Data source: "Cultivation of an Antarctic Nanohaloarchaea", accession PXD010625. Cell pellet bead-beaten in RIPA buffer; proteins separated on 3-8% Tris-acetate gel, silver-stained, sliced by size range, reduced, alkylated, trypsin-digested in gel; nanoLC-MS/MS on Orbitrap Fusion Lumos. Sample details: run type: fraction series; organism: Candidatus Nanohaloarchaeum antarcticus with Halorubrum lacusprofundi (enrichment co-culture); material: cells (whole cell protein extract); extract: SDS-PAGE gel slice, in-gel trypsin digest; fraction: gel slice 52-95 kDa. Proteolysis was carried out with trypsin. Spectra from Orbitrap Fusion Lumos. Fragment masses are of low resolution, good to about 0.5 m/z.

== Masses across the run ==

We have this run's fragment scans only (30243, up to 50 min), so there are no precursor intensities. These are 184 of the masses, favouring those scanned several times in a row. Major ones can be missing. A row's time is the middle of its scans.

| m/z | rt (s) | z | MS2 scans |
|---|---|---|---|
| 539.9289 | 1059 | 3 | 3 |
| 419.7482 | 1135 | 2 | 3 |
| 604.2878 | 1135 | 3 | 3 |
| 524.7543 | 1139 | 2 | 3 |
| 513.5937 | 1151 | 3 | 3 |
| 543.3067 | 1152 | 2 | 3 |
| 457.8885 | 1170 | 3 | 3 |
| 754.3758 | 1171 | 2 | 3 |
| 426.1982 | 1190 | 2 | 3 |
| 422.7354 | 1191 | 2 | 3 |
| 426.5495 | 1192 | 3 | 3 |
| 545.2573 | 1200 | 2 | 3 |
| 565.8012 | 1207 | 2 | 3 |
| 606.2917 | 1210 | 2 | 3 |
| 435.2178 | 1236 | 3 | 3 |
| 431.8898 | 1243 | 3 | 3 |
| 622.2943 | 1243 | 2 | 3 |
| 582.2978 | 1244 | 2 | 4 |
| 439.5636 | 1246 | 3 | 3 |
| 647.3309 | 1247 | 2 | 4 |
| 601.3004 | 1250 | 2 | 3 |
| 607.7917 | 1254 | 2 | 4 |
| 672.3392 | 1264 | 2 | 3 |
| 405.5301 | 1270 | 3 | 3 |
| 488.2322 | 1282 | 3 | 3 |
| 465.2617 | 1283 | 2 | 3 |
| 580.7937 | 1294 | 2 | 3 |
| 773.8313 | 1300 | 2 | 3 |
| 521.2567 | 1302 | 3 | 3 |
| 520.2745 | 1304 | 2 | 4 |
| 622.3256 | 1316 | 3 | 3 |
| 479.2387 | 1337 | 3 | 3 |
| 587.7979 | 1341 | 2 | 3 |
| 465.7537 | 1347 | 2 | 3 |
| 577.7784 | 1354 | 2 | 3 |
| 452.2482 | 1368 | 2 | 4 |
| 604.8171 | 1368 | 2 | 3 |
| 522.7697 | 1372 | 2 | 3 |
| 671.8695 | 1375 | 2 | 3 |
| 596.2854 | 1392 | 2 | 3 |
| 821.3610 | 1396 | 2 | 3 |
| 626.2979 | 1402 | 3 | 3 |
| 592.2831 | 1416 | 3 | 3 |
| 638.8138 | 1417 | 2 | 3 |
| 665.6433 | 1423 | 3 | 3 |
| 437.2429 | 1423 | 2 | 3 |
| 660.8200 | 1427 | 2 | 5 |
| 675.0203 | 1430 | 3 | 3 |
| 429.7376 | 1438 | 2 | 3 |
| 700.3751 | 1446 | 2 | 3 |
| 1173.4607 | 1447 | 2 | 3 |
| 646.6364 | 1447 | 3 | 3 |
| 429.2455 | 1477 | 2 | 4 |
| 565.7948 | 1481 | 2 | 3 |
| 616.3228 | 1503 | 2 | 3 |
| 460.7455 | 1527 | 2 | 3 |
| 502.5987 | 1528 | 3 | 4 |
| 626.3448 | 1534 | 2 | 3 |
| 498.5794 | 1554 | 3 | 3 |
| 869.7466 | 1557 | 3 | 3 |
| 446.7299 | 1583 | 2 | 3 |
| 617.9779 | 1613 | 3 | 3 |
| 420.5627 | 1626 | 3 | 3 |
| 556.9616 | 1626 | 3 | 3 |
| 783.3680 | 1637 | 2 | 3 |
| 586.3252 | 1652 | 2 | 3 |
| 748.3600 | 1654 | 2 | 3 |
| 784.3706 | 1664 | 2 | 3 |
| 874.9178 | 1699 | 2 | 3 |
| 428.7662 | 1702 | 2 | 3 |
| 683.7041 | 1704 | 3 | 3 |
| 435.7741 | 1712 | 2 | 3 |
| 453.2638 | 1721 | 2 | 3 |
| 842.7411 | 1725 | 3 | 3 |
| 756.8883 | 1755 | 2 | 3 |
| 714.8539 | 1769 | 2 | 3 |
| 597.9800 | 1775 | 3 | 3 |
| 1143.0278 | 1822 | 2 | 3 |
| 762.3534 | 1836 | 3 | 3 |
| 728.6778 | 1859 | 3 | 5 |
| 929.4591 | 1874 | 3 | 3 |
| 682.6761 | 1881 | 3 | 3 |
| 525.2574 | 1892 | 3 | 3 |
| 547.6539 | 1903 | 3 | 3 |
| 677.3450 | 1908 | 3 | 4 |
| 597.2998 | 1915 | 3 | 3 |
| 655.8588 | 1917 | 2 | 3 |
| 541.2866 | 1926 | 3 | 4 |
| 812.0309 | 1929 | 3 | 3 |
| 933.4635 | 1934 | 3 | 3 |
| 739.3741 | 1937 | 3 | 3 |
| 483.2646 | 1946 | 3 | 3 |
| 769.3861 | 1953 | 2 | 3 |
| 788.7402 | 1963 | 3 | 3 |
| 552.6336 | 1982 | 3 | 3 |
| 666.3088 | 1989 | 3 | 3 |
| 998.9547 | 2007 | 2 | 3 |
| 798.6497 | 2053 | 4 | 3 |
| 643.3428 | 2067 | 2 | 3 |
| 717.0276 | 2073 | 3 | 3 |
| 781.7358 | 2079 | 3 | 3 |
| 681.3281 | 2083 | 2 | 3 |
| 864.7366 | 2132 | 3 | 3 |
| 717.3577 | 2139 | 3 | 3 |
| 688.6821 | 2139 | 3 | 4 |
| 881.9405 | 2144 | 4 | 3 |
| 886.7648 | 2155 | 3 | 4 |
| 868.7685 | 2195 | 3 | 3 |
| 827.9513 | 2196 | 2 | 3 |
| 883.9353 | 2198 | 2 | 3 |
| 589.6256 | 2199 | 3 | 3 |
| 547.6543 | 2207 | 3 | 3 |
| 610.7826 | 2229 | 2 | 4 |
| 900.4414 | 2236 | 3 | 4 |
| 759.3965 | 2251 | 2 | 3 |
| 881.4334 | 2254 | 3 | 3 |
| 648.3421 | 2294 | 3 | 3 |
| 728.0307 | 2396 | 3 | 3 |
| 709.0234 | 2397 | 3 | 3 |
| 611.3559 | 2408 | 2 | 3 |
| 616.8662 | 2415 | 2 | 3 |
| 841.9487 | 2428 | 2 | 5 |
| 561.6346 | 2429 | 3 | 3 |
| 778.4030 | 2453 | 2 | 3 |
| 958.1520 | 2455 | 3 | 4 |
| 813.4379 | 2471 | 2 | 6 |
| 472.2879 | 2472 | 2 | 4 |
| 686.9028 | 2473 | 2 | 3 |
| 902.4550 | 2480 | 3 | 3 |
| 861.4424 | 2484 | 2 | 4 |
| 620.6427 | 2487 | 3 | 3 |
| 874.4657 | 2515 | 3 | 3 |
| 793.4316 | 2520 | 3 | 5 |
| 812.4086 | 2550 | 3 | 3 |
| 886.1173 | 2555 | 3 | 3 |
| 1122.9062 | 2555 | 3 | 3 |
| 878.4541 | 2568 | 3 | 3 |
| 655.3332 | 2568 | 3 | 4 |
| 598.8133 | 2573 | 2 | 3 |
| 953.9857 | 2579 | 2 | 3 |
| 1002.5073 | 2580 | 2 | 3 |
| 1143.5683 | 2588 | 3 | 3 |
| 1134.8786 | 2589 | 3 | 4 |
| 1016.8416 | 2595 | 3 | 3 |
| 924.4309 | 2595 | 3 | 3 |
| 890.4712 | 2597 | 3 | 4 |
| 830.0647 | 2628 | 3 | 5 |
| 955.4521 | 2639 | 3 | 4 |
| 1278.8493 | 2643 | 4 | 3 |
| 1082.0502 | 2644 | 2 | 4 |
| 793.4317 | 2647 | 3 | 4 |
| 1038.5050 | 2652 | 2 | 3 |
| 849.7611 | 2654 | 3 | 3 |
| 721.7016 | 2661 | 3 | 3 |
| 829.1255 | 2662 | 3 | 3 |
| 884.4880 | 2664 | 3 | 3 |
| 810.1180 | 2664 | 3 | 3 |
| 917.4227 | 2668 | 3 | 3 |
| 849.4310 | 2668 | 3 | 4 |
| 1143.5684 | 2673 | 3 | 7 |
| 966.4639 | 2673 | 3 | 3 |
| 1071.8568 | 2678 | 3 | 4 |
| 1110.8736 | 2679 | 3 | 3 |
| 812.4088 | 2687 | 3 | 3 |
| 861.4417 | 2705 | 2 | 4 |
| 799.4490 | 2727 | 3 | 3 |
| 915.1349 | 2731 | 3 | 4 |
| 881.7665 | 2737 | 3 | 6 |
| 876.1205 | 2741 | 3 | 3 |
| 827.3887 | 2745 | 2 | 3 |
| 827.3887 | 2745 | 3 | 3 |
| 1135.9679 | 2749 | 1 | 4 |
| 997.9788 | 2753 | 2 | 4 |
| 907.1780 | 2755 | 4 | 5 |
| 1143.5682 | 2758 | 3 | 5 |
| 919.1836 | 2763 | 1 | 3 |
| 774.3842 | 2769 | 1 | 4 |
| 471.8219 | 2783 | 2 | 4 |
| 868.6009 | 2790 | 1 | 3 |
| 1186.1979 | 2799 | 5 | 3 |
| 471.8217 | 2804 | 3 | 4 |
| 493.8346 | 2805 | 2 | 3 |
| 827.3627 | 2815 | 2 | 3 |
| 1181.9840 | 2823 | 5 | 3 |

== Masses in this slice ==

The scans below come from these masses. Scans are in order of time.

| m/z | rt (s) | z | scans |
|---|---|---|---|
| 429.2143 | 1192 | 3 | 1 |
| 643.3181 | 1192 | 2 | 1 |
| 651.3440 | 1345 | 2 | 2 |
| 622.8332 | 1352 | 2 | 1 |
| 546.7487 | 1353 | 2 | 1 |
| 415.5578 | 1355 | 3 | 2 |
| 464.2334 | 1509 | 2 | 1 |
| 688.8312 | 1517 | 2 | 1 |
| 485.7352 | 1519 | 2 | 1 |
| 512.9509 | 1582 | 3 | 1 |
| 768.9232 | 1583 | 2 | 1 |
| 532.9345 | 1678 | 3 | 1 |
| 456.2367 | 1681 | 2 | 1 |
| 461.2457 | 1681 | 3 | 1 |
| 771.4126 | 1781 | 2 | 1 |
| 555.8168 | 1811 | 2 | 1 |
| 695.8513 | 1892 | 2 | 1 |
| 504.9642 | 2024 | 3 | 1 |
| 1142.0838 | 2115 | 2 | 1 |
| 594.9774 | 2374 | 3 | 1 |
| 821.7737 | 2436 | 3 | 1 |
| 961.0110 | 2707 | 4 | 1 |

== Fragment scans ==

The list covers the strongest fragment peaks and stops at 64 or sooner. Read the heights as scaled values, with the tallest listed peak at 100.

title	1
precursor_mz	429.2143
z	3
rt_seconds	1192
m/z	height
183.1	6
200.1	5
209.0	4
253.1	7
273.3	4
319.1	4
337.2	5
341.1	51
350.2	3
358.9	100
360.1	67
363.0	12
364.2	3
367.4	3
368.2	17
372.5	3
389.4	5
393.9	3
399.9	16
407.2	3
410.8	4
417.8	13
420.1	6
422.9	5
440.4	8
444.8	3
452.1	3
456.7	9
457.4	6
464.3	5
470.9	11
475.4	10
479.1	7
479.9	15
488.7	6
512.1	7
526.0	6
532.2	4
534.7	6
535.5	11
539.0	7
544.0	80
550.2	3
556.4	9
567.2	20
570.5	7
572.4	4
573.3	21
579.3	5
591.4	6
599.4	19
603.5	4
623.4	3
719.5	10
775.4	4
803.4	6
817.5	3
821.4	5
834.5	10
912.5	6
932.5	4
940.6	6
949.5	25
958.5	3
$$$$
Peaks accounted for: 407.2 [y3+ +PYK], 464.3 [y4+ +G], 719.5 [y6+ +VR], 834.5 [y7+ +D], 417.8 [y7++], 949.5 [y8+ +D], 475.4 [y8++], 544.0 [y9++ +H], 363.0 [y9+++], 200.1 [b2+ +AQ], 337.2 [b3+ +H], 452.1 [b4+ +D], 567.2 [b5+ +D], 440.4 [b8++ +VRG], 570.5 [b10++ +PY], 183.1 [b2-NH3+], 479.9 [b9-H2O++]
Leading candidate: AQHDDVRGPYK
P(correct): 0.99

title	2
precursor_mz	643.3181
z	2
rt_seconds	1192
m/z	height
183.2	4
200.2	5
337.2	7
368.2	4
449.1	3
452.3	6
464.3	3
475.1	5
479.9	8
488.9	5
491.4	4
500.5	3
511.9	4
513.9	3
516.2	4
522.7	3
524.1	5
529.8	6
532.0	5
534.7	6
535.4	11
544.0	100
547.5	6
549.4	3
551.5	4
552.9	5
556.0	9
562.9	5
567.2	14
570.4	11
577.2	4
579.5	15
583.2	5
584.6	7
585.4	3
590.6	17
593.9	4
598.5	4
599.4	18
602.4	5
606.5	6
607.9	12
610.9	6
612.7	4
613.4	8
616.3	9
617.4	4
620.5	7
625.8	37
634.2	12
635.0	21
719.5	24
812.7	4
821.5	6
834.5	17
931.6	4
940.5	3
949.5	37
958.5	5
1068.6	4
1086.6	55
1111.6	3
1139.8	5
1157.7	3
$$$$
The same neutral mass as scan 1, in a different charge state and at about the same time. Shared peaks include that scan's b4+, b5+, b10++, y4+, y6+, y7+, y8+ and y9++.
Peaks accounted for: 464.3 [y4+], 620.5 [y5+ +R], 719.5 [y6+ +V], 834.5 [y7+ +D], 949.5 [y8+ +D], 1086.6 [y9+ +H], 544.0 [y9++], 607.9 [y10++ +Q], 200.2 [b2+ +AQ], 337.2 [b3+ +H], 452.3 [b4+ +D], 567.2 [b5+ +D], 570.4 [b10++], 602.4 [y5-H2O+], 931.6 [y8-H2O+], 1068.6 [y9-H2O+], 183.2 [b2-NH3+], 958.5 [b9-H2O+], 1111.6 [a10+], 634.2 [precursor-H2O++]
Leading candidate: AQHDDVRGPYK
P(correct): 0.99

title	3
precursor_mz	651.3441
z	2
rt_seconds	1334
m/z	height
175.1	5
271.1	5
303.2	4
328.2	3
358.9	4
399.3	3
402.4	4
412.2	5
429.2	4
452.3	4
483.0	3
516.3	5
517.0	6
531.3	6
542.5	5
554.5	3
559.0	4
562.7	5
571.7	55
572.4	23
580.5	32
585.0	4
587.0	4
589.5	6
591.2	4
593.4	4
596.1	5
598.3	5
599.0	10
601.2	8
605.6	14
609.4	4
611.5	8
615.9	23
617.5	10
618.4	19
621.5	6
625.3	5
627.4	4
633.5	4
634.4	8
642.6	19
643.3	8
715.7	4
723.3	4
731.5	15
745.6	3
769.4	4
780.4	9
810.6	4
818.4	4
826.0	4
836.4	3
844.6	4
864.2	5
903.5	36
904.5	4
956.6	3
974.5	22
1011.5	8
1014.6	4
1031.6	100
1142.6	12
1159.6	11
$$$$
Peaks accounted for: 175.1 [y1+ +R], 303.2 [y2+ +K], 402.4 [y3+ +V], 531.3 [y4+ +E], 618.4 [y5+ +S], 731.5 [y6+ +L], 903.5 [y7+ +D(cam)], 452.3 [y7++], 974.5 [y8+ +A], 1031.6 [y9+ +G], 516.3 [y9++], 1159.6 [y10+ +Q], 580.5 [y10++], 615.9 [y11++ +A], 271.1 [b3+ +AAQ], 328.2 [b4+ +G], 399.3 [b5+ +A], 956.6 [y8-H2O+], 1014.6 [y9-NH3+], 1142.6 [y10-NH3+], 642.6 [precursor-H2O++], 643.3 [precursor-NH3++], 904.5 [y7+ isotope]
Leading candidate: AAQGAD(cam)LSEVKR
P(correct): 0.90

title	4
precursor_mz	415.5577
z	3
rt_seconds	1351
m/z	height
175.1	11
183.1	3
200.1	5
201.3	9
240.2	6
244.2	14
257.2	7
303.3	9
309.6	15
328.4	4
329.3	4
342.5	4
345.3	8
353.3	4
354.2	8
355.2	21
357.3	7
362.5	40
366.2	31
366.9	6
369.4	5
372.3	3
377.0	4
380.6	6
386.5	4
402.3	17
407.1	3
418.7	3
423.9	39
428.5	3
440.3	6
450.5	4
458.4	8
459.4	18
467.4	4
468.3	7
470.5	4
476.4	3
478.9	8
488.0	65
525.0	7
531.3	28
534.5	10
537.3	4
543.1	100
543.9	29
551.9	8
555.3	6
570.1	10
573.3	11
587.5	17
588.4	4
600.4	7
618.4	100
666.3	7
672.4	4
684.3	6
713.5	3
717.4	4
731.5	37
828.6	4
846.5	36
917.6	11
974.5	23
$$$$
Against scan 3, the neutral mass is about 57.02 Da lighter. Recurring here: scan 3's y1+, y2+, y3+, y4+, y5+ and y6+. Shifted by that mass, divided by the ion's charge: that scan's y7+ to 846.5, y7++ to 423.9, y8+ to 917.6, y9+ to 974.5, y9++ to 488.0.
Peaks accounted for: 175.1 [y1+ +R], 303.3 [y2+ +K], 402.3 [y3+ +V], 531.3 [y4+ +E], 618.4 [y5+ +S], 731.5 [y6+ +L], 366.2 [y6++], 846.5 [y7+ +D], 423.9 [y7++], 917.6 [y8+ +A], 459.4 [y8++], 974.5 [y9+ +G], 488.0 [y9++], 551.9 [y10++ +Q], 587.5 [y11++ +A], 600.4 [y5-H2O+], 713.5 [y6-H2O+]
Leading candidate: AAQGADLSEVKR
P(correct): 0.99

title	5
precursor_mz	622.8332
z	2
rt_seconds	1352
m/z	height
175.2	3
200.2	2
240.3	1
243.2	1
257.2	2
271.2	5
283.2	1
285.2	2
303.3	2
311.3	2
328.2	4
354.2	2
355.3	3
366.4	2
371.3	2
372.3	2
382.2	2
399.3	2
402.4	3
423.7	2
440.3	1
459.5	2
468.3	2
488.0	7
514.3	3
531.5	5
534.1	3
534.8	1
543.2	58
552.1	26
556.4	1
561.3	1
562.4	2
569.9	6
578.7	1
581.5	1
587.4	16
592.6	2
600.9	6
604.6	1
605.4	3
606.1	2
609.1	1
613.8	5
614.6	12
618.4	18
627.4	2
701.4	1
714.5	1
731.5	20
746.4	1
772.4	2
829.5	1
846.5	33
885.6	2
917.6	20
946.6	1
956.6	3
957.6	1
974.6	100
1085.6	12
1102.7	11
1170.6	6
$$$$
Same neutral mass as scan 4, at another charge and at about the same time. Shared peaks include that scan's y6+, y6++, y7+, y8+, y9+, y9++, y10++ and y11++.
Peaks accounted for: 175.2 [y1+ +R], 303.3 [y2+ +K], 402.4 [y3+ +V], 531.5 [y4+ +E], 618.4 [y5+ +S], 731.5 [y6+ +L], 366.4 [y6++], 846.5 [y7+ +D], 917.6 [y8+ +A], 974.6 [y9+ +G], 488.0 [y9++], 1102.7 [y10+ +Q], 552.1 [y10++], 587.4 [y11++ +A], 271.2 [b3+ +AAQ], 328.2 [b4+ +G], 514.3 [b6+ +AD], 285.2 [y2-H2O+], 956.6 [y9-H2O+], 1085.6 [y10-NH3+], 311.3 [b4-NH3+], 613.8 [precursor-H2O++], 614.6 [precursor-NH3++]
Leading candidate: AAQGADLSEVKR
P(correct): 0.99

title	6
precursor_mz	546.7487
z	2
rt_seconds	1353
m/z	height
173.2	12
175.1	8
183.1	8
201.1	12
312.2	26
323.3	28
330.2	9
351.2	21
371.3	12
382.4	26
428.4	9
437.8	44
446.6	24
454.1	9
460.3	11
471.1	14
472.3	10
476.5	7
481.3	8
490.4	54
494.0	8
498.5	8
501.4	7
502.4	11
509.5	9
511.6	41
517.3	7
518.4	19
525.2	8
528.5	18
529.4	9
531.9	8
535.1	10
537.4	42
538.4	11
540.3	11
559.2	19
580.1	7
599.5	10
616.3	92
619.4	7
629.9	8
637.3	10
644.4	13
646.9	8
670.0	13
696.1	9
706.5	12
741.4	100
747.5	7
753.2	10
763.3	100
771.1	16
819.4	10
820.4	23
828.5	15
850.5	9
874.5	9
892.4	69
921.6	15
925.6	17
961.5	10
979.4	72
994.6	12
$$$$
Peaks accounted for: 175.1 [y1+ +R], 472.3 [y3+ +C(cam)H], 559.2 [y4+ +S], 616.3 [y5+ +G], 763.3 [y6+ +F], 382.4 [y6++], 892.4 [y7+ +E], 979.4 [y8+ +S], 490.4 [y8++], 201.1 [b2+ +LS], 330.2 [b3+ +E], 437.8 [y7-H2O++], 183.1 [b2-H2O+], 517.3 [b5-NH3+], 173.2 [a2+], 312.2 [y2+ or b3-H2O+], 537.4 [precursor-H2O++]
Leading candidate: LSEFGSC(cam)HR
P(correct): 0.99

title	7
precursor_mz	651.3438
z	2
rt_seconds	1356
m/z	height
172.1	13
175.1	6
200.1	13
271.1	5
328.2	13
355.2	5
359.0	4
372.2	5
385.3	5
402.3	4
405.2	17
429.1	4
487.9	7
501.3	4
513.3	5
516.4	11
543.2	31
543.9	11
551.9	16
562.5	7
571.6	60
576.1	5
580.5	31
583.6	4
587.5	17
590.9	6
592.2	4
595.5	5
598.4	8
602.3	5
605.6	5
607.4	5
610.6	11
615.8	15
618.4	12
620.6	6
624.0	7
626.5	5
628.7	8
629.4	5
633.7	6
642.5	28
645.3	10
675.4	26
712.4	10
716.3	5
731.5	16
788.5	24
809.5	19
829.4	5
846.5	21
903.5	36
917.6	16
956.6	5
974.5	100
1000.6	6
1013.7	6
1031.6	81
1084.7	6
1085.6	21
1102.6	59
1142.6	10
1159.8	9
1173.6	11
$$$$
Same precursor as scan 3 and at about the same time. A modification may sit on another residue here, which would move the fragments between the two sites. The peaks in common include scan 3's y1+, y3+, y5+ and y6+.
Peaks accounted for: 175.1 [y1+ +R], 402.3 [y3+ +VK], 618.4 [y5+ +SE], 731.5 [y6+ +L], 846.5 [y7+ +D], 917.6 [y8+ +A], 974.5 [y9+ +G], 487.9 [y9++], 1102.6 [y10+ +Q], 551.9 [y10++], 1173.6 [y11+ +A], 587.5 [y11++], 200.1 [b2+ +(cam)-AA], 328.2 [b3+ +Q], 513.3 [y4-H2O+], 829.4 [y7-NH3+], 956.6 [y9-H2O+], 1084.7 [y10-H2O+], 1085.6 [y10-NH3+], 172.1 [a2+], 642.5 [precursor-H2O++]
Leading candidate: (cam)-AAQGADLSEVKR
P(correct): 0.70
Alternatives: other, 0.30

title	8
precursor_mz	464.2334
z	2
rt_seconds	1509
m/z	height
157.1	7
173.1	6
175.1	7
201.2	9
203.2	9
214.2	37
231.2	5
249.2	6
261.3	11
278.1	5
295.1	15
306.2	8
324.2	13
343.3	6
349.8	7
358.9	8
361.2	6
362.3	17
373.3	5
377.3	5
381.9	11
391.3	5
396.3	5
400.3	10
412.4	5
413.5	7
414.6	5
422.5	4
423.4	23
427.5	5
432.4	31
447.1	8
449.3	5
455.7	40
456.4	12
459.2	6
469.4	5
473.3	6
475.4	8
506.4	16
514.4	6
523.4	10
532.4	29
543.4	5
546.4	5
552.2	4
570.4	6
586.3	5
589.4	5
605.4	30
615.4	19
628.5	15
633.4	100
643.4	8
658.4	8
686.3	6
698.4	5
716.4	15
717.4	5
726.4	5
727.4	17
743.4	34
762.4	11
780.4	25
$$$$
Peaks accounted for: 261.3 [y3+ +GGK], 362.3 [y4+ +T], 475.4 [y5+ +L], 532.4 [y6+ +G], 633.4 [y7+ +T], 780.4 [y8+ +M(ox)], 295.1 [b2+ +FM(ox)], 396.3 [b3+ +T], 514.4 [y6-H2O+], 615.4 [y7-H2O+], 762.4 [y8-H2O+], 381.9 [y8-H2O++], 455.7 [precursor-H2O++]
Leading candidate: FM(ox)TGLTGGK
P(correct): 0.99

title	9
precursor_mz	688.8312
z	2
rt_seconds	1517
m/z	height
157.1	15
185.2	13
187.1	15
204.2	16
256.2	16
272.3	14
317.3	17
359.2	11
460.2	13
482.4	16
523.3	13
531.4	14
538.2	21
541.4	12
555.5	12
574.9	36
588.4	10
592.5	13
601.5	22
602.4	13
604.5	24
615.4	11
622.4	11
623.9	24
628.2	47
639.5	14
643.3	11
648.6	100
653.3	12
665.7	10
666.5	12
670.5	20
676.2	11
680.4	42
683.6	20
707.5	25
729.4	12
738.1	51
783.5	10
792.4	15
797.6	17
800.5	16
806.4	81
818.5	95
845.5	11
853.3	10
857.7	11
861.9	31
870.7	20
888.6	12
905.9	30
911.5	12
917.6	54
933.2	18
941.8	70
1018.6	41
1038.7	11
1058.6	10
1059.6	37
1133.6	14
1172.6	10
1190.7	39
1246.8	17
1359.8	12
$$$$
Peaks accounted for: 204.2 [y2+ +GK], 317.3 [y3+ +I], 818.5 [y8+], 917.6 [y9+ +V], 1018.6 [y10+ +T], 1133.6 [y11+ +D], 1190.7 [y12+ +G], 187.1 [b2+ +GE], 359.2 [b4+ +GD], 460.2 [b5+ +T], 800.5 [y8-H2O+], 1172.6 [y12-H2O+], 541.4 [b6-H2O+], 531.4 [a6+]
Leading candidate: GEGDTVESGEVIGK
P(correct): 0.99

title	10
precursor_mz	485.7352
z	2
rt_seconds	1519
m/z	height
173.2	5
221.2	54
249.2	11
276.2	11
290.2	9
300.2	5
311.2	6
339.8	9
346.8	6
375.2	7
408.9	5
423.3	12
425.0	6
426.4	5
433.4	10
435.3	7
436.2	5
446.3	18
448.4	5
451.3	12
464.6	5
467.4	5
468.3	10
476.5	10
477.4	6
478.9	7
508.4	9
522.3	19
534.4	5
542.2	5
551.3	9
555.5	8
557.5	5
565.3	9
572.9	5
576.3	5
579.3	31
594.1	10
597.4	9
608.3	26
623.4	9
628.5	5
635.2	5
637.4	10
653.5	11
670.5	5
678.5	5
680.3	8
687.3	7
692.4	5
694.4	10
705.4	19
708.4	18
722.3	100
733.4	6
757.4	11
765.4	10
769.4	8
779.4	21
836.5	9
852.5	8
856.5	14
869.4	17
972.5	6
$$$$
Peaks accounted for: 276.2 [y2+ +EK], 423.3 [y3+ +F], 551.3 [y4+ +Q], 608.3 [y5+ +G], 722.3 [y6+ +N], 869.4 [y7+ +F], 435.3 [y7++], 249.2 [b2+ +TF], 705.4 [y6-NH3+], 852.5 [y7-NH3+], 678.5 [b6-NH3+], 221.2 [a2+]
Leading candidate: TFNGQFEK
P(correct): 0.95

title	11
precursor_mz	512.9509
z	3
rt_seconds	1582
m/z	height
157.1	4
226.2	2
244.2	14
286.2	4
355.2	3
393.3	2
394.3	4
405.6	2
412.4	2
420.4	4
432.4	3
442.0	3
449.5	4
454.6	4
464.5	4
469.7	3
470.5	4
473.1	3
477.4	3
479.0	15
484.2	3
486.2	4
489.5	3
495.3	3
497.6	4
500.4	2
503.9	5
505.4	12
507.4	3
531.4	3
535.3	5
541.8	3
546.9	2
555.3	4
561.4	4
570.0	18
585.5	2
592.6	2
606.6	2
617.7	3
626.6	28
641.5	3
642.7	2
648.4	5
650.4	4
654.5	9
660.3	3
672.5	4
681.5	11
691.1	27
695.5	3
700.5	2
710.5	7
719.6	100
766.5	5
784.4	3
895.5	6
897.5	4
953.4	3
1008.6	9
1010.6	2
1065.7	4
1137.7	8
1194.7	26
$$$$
Peaks accounted for: 244.2 [y2+ +PK], 486.2 [y4+ +LE], 654.5 [y6+ +PA], 505.4 [y9++ +AQR], 570.0 [y10++ +E], 626.6 [y11++ +L], 691.1 [y12++ +E], 719.6 [y13++ +G], 157.1 [b2+ +VG], 286.2 [b3+ +E], 226.2 [y2-H2O+]
Leading candidate: VGELEAQRPALEPK
P(correct): 0.99

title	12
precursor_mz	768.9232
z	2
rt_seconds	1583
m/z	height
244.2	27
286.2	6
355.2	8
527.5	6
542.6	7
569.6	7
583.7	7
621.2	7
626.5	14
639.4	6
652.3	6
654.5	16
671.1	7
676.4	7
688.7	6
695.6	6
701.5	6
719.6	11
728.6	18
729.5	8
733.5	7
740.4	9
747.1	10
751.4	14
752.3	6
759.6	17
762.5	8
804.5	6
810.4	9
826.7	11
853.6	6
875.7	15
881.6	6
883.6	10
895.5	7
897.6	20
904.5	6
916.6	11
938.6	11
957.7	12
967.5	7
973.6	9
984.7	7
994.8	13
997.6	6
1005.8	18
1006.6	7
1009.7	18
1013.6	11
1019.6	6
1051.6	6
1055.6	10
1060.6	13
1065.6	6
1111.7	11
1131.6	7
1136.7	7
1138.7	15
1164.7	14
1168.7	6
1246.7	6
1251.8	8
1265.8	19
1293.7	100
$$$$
The same neutral mass as scan 11, at another charge and at about the same time. Recurring here: scan 11's b3+, y2+, y6+, y11++ and y13++.
Peaks accounted for: 244.2 [y2+ +PK], 654.5 [y6+], 810.4 [y7+ +R], 938.6 [y8+ +Q], 1009.7 [y9+ +A], 1138.7 [y10+ +E], 1251.8 [y11+ +L], 626.5 [y11++], 719.6 [y13++ +GE], 286.2 [b3+ +VGE], 883.6 [b8+], 1051.6 [b10+ +PA], 1164.7 [b11+ +L], 1293.7 [b12+ +E], 355.2 [y3-H2O+], 1136.7 [a11+]
Leading candidate: VGELEAQRPALEPK
P(correct): 0.99

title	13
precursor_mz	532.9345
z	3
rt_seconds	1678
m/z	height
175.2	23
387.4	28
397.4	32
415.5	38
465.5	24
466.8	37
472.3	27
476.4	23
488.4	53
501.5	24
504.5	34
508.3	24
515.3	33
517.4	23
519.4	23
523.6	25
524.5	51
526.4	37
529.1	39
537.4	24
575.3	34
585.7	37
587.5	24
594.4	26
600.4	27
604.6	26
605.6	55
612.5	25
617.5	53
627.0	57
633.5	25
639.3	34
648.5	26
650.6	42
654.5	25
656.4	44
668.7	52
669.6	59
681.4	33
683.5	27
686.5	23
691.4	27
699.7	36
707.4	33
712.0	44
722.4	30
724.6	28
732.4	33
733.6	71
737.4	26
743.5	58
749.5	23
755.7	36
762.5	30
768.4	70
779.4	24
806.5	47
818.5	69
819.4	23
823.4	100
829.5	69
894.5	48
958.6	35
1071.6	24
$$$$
Peaks accounted for: 175.2 [y1+ +R], 387.4 [y3+ +VI], 488.4 [y4+ +T], 617.5 [y5+ +E], 732.4 [y6+ +D], 829.5 [y7+ +P], 415.5 [y7++], 958.6 [y8+ +E], 1071.6 [y9+ +I], 654.5 [y11++ +VH], 755.7 [y13++ +SD], 526.4 [b5+], 639.3 [b6+ +I], 768.4 [b7+ +E], 600.4 [y5-NH3+], 508.3 [b5-H2O+], 712.0 [b13++ or y12++]
Leading candidate: SSDVHIEPDETVIR
P(correct): 0.99

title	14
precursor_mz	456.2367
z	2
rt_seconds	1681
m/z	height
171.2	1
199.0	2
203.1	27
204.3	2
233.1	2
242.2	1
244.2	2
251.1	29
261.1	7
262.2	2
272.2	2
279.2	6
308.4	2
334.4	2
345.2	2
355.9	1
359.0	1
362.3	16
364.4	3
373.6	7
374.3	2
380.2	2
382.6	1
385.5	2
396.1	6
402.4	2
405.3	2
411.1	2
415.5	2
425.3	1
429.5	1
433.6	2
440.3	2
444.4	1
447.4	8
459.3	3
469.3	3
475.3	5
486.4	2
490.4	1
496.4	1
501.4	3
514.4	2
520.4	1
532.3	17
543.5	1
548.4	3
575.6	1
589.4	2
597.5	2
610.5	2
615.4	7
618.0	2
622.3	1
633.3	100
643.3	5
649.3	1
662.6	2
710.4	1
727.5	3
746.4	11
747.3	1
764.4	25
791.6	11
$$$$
Relative to scan 8, this peptide measures about 15.99 Da lighter. Recurring here: that scan's y4+, y5+, y6+ and y7+. Shifted by that mass: that scan's b2+ to 279.2, y8+ to 764.4.
Peaks accounted for: 362.3 [y4+], 475.3 [y5+ +L], 532.3 [y6+ +G], 633.3 [y7+ +T], 764.4 [y8+ +M], 279.2 [b2+ +FM], 345.2 [y4-NH3+], 615.4 [y7-H2O+], 746.4 [y8-H2O+], 251.1 [a2+], 447.4 [precursor-H2O++]
Leading candidate: FMTGLTGGK
P(correct): 0.99

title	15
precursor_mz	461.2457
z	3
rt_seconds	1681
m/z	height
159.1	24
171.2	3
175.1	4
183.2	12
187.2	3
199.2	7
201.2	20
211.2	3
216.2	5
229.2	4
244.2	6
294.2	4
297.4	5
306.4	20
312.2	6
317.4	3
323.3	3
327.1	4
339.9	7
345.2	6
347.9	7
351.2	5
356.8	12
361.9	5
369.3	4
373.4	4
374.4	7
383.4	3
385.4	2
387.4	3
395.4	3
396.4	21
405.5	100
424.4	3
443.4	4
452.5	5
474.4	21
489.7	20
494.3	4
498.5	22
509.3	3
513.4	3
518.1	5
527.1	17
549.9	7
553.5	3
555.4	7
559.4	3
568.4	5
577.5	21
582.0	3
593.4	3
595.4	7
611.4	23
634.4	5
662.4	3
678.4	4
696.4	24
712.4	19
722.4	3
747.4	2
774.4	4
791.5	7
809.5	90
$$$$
Peaks accounted for: 175.1 [y1+ +R], 373.4 [y3+ +VV], 474.4 [y4+ +T], 611.4 [y5+ +H], 306.4 [y5++], 712.4 [y6+ +T], 356.8 [y6++], 809.5 [y7+ +P], 405.5 [y7++], 498.5 [y8++ +W], 527.1 [y9++ +G], 577.5 [y10++ +T], 229.2 [b2+ +EV], 396.4 [y7-H2O++], 312.2 [b3-H2O+], 201.2 [a2+], 489.7 [y8-H2O++ or y8-NH3++], 159.1 [imm. W]
Leading candidate: EVTGWPTHTVVR
P(correct): 0.99

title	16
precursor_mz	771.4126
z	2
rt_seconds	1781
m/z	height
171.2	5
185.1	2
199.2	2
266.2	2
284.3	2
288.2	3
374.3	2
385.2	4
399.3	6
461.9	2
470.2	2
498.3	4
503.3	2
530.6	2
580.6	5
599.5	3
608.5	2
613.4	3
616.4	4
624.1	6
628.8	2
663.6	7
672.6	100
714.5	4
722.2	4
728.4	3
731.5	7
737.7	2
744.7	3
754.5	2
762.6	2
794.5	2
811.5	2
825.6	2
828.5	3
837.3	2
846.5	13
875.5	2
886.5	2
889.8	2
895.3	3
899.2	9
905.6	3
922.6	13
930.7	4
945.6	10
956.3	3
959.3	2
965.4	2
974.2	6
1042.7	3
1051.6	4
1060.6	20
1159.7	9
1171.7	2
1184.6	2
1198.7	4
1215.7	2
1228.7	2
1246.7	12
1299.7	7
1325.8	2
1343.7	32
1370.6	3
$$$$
Peaks accounted for: 374.3 [y3+ +RAK], 503.3 [y4+ +E], 616.4 [y5+ +I], 731.5 [y6+ +D], 846.5 [y7+ +D], 945.6 [y8+ +V], 1060.6 [y9+ +D], 1159.7 [y10+ +V], 580.6 [y10++], 1246.7 [y11+ +S], 624.1 [y11++], 1343.7 [y12+ +P], 672.6 [y12++], 722.2 [y13++ +V], 199.2 [b2+ +VV], 811.5 [b8+], 599.5 [y5-NH3+], 714.5 [y6-NH3+], 828.5 [y7-H2O+], 1042.7 [y9-H2O+], 1228.7 [y11-H2O+], 1325.8 [y12-H2O+], 171.2 [a2+]
Leading candidate: VVPSVDVDDIERAK
P(correct): 0.99

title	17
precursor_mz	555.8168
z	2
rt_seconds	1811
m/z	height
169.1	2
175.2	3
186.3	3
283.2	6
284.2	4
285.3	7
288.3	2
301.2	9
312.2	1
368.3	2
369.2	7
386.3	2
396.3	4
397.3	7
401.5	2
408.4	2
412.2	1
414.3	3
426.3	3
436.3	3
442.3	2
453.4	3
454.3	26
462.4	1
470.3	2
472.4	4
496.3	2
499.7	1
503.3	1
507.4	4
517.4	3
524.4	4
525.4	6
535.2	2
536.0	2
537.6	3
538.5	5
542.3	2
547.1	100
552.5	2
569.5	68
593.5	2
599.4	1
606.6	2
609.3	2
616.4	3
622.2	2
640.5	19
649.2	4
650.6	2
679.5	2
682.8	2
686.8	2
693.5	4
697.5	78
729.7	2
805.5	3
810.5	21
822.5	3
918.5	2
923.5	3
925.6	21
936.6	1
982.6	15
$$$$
Peaks accounted for: 175.2 [y1+ +R], 288.3 [y2+ +I], 401.5 [y3+ +I], 472.4 [y4+ +A], 569.5 [y5+ +P], 285.3 [y5++], 640.5 [y6+ +A], 697.5 [y7+ +G], 810.5 [y8+ +L], 925.6 [y9+ +D], 982.6 [y10+ +G], 186.3 [b2+ +QG], 301.2 [b3+ +D], 414.3 [b4+ +L], 542.3 [b6+ +GA], 936.6 [b10+], 552.5 [y5-NH3+], 679.5 [y7-H2O+], 283.2 [b3-H2O+], 396.3 [b4-H2O+], 397.3 [b4-NH3+], 453.4 [b5-H2O+], 524.4 [b6-H2O+], 525.4 [b6-NH3+], 805.5 [b9-H2O+], 918.5 [b10-H2O+], 386.3 [a4+], 454.3 [b5-NH3+ or y4-H2O+], 547.1 [precursor-H2O++]
Leading candidate: QGDLGAPAIIR
P(correct): 0.99

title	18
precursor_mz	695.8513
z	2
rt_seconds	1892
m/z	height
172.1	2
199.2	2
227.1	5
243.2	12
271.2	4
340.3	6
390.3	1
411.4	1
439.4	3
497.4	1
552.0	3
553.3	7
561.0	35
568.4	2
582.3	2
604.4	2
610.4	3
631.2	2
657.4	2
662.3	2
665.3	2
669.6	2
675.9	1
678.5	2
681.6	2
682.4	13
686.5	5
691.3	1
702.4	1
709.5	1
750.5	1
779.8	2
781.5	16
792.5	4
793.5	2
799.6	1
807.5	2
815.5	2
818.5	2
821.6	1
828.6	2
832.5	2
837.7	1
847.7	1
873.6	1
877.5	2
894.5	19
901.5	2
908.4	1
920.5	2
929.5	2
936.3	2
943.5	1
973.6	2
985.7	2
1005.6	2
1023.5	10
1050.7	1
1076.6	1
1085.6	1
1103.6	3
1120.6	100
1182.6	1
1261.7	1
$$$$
Peaks accounted for: 553.3 [y4+], 682.4 [y5+ +E], 781.5 [y6+ +V], 894.5 [y7+ +L], 1023.5 [y8+ +E], 1120.6 [y9+ +P], 561.0 [y9++], 172.1 [b3+ +GGG], 877.5 [y7-NH3+], 1103.6 [y9-NH3+], 243.2 [a4+], 340.3 [a5+], 582.3 [a7+]
Leading candidate: GGGVPELVEYTNR
P(correct): 0.99

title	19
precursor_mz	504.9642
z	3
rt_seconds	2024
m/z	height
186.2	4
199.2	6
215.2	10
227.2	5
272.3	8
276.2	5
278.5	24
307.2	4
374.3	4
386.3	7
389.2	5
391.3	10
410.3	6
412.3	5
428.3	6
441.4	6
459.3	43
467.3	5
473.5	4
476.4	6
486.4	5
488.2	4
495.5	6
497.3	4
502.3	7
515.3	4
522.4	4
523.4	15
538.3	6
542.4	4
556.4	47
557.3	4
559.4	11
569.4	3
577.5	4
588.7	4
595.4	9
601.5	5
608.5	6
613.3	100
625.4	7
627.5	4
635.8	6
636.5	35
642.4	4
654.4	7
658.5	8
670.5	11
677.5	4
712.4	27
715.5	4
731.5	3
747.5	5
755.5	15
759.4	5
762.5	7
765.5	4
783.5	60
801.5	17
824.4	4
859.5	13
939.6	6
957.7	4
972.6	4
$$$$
Peaks accounted for: 459.3 [y5+], 556.4 [y6+ +P], 278.5 [y6++], 613.3 [y7+ +G], 307.2 [y7++], 712.4 [y8+ +V], 859.5 [y9+ +F], 972.6 [y10+ +L], 428.3 [b4+], 654.4 [b6+ +LL], 801.5 [b7+ +F], 957.7 [b9+ +VG], 186.2 [y2-H2O+], 538.3 [y6-H2O+], 595.4 [y7-H2O+], 410.3 [b4-H2O+], 523.4 [b5-H2O+], 783.5 [b7-H2O+], 939.6 [b9-H2O+], 215.2 [a2+], 272.3 [a3+], 557.3 [y6+ isotope]
Leading candidate: EIGKLLFVGPPGTGK
P(correct): 0.70
Alternatives: EIGKILFVGPPGTGK, 0.30
The I/L forms fit the peaks equally well.

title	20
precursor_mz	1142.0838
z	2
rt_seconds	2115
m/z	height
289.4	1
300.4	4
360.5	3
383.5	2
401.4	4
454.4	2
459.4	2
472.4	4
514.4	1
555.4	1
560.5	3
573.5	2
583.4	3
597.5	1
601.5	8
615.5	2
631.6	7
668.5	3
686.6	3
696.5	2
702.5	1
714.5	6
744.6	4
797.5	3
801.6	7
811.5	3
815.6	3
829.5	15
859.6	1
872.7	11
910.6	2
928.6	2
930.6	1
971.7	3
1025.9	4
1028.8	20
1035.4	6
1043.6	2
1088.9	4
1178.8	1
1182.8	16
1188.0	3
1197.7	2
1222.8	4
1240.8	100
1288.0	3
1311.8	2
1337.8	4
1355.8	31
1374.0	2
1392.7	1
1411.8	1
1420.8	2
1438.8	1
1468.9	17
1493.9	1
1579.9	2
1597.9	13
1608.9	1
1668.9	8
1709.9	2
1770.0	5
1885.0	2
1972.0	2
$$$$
Peaks accounted for: 360.5 [y4+], 459.4 [y5+ +V], 560.5 [y6+ +T], 631.6 [y7+ +A], 744.6 [y8+ +I], 801.6 [y9+ +G], 872.7 [y10+ +A], 971.7 [y11+ +V], 1028.8 [y12+ +G], 1240.8 [y14+ +PD], 1355.8 [y15+ +D], 1468.9 [y16+ +L], 1597.9 [y17+ +E], 1668.9 [y18+ +A], 1770.0 [y19+ +T], 1885.0 [y20+ +D], 1035.4 [y22++ +PS], 514.4 [b5+], 686.6 [b7+ +TA], 815.6 [b8+ +E], 928.6 [b9+ +L], 1043.6 [b10+ +D], 1411.8 [b14+], 1222.8 [y14-H2O+], 1337.8 [y15-H2O+], 1579.9 [y17-H2O+], 597.5 [b6-H2O+], 668.5 [b7-H2O+], 797.5 [b8-H2O+], 910.6 [b9-H2O+]
Leading candidate: LTPSDTAELDPDGVAGIATVAGGR
P(correct): 0.90

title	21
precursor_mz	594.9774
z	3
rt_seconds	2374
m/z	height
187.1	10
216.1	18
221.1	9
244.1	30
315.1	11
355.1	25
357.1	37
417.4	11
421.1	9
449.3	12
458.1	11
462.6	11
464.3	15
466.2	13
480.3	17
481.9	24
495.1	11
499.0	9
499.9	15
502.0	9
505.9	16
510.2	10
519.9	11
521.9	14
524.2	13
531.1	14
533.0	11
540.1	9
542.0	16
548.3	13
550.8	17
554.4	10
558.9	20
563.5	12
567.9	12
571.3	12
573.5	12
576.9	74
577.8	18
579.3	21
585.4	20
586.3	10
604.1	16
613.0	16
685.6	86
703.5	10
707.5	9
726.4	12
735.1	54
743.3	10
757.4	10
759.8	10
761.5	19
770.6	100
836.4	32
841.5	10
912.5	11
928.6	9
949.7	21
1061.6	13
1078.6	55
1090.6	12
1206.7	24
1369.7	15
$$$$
Peaks accounted for: 579.3 [y4+], 707.5 [y5+ +Q], 836.4 [y6+ +E], 949.7 [y7+ +I], 1078.6 [y8+ +E], 540.1 [y8++], 1206.7 [y9+ +Q], 604.1 [y9++], 1369.7 [y10+ +Y], 685.6 [y10++], 735.1 [y11++ +V], 770.6 [y12++ +A], 244.1 [b2+ +GW], 315.1 [b3+ +A], 216.1 [a2+]
Leading candidate: GWAVYQEIEQYLRK
P(correct): 0.99

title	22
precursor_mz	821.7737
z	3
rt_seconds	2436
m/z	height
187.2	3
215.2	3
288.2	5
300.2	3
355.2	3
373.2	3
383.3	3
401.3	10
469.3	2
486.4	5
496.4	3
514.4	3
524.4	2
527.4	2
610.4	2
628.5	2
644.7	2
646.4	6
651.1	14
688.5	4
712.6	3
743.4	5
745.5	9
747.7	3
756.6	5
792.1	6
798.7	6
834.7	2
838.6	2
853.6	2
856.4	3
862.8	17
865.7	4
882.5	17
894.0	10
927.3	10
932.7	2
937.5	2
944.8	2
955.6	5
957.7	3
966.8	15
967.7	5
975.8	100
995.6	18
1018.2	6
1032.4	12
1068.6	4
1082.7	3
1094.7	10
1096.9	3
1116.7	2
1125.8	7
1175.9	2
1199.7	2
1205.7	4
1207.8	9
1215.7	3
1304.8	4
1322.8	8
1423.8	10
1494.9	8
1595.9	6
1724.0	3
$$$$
Peaks accounted for: 288.2 [y2+ +LR], 646.4 [y5+ +TEQ], 745.5 [y6+ +V], 882.5 [y7+ +H], 995.6 [y8+ +L], 1094.7 [y9+ +V], 1207.8 [y10+ +L], 1322.8 [y11+ +D], 1423.8 [y12+ +T], 712.6 [y12++], 1494.9 [y13+ +A], 1595.9 [y14+ +T], 798.7 [y14++], 1724.0 [y16+ +GA], 862.8 [y16++], 927.3 [y17++ +E], 975.8 [y18++ +P], 651.1 [y18+++], 1032.4 [y19++ +L], 1096.9 [y20++ +E], 1175.9 [y22++ +TG], 215.2 [b2+ +LT], 401.3 [b4+ +GE], 514.4 [b5+ +L], 527.4 [y4-H2O+], 1304.8 [y11-H2O+], 853.6 [y16-H2O++], 966.8 [y18-H2O++], 383.3 [b4-H2O+], 496.4 [b5-H2O+], 187.2 [a2+], 486.4 [a5+]
Leading candidate: LTGELPEGATATDLVLHVTEQLR
P(correct): 0.99

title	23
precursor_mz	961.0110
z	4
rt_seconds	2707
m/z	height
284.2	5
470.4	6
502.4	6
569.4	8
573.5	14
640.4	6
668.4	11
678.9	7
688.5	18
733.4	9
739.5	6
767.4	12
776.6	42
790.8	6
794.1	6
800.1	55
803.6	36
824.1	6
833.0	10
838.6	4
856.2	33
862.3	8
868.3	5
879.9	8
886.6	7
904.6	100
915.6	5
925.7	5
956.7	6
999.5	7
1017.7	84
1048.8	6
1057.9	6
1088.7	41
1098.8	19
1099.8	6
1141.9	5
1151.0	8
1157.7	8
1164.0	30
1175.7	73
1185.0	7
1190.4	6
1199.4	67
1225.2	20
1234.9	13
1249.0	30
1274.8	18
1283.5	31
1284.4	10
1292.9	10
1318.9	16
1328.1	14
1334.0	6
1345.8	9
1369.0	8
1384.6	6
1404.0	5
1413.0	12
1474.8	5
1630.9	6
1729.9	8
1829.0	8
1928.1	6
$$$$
Peaks accounted for: 502.4 [y4+], 573.5 [y5+ +A], 688.5 [y6+ +D], 803.6 [y7+ +D], 904.6 [y8+ +T], 1017.7 [y9+ +I], 1088.7 [y10+ +A], 1175.7 [y11+ +S], 1274.8 [y12+ +V], 1345.8 [y13+ +A], 1474.8 [y14+ +E], 640.4 [b7+], 739.5 [b8+ +V], 838.6 [b9+ +V], 1249.0 [b24++], 833.0 [b24+++], 1334.0 [b26++ +AV], 1413.0 [b28++ +SA], 886.6 [y8-H2O+], 1157.7 [y11-H2O+], 1404.0 [b28-H2O++], 668.4 [b20-H2O+++ or b20-NH3+++], 956.7 [precursor-H2O++++]
Leading candidate: VAPGESVVVVTDDKRAPIGEALYEAVSAITDDATILR
P(correct): 0.90

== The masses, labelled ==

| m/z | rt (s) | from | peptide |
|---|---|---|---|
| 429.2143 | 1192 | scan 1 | AQHDDVRGPYK |
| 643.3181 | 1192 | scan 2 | AQHDDVRGPYK |
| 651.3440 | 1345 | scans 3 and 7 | AAQGAD(cam)LSEVKR |
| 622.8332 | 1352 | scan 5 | AAQGADLSEVKR |
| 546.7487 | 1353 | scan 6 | LSEFGSC(cam)HR |
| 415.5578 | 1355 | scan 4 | AAQGADLSEVKR |
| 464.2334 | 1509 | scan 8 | FM(ox)TGLTGGK |
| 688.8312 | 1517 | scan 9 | GEGDTVESGEVIGK |
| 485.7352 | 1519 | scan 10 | TFNGQFEK |
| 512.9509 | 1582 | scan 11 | VGELEAQRPALEPK |
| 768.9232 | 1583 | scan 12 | VGELEAQRPALEPK |
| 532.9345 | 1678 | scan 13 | SSDVHIEPDETVIR |
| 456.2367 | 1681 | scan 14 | FMTGLTGGK |
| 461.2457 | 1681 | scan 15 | EVTGWPTHTVVR |
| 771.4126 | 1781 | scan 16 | VVPSVDVDDIERAK |
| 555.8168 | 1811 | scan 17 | QGDLGAPAIIR |
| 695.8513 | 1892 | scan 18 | GGGVPELVEYTNR |
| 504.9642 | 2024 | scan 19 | EIGKLLFVGPPGTGK (I or L uncertain) |
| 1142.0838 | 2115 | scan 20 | LTPSDTAELDPDGVAGIATVAGGR |
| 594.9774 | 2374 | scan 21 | GWAVYQEIEQYLRK |
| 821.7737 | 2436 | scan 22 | LTGELPEGATATDLVLHVTEQLR |
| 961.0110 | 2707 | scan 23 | VAPGESVVVVTDDKRAPIGEALYEAVSAITDDATILR |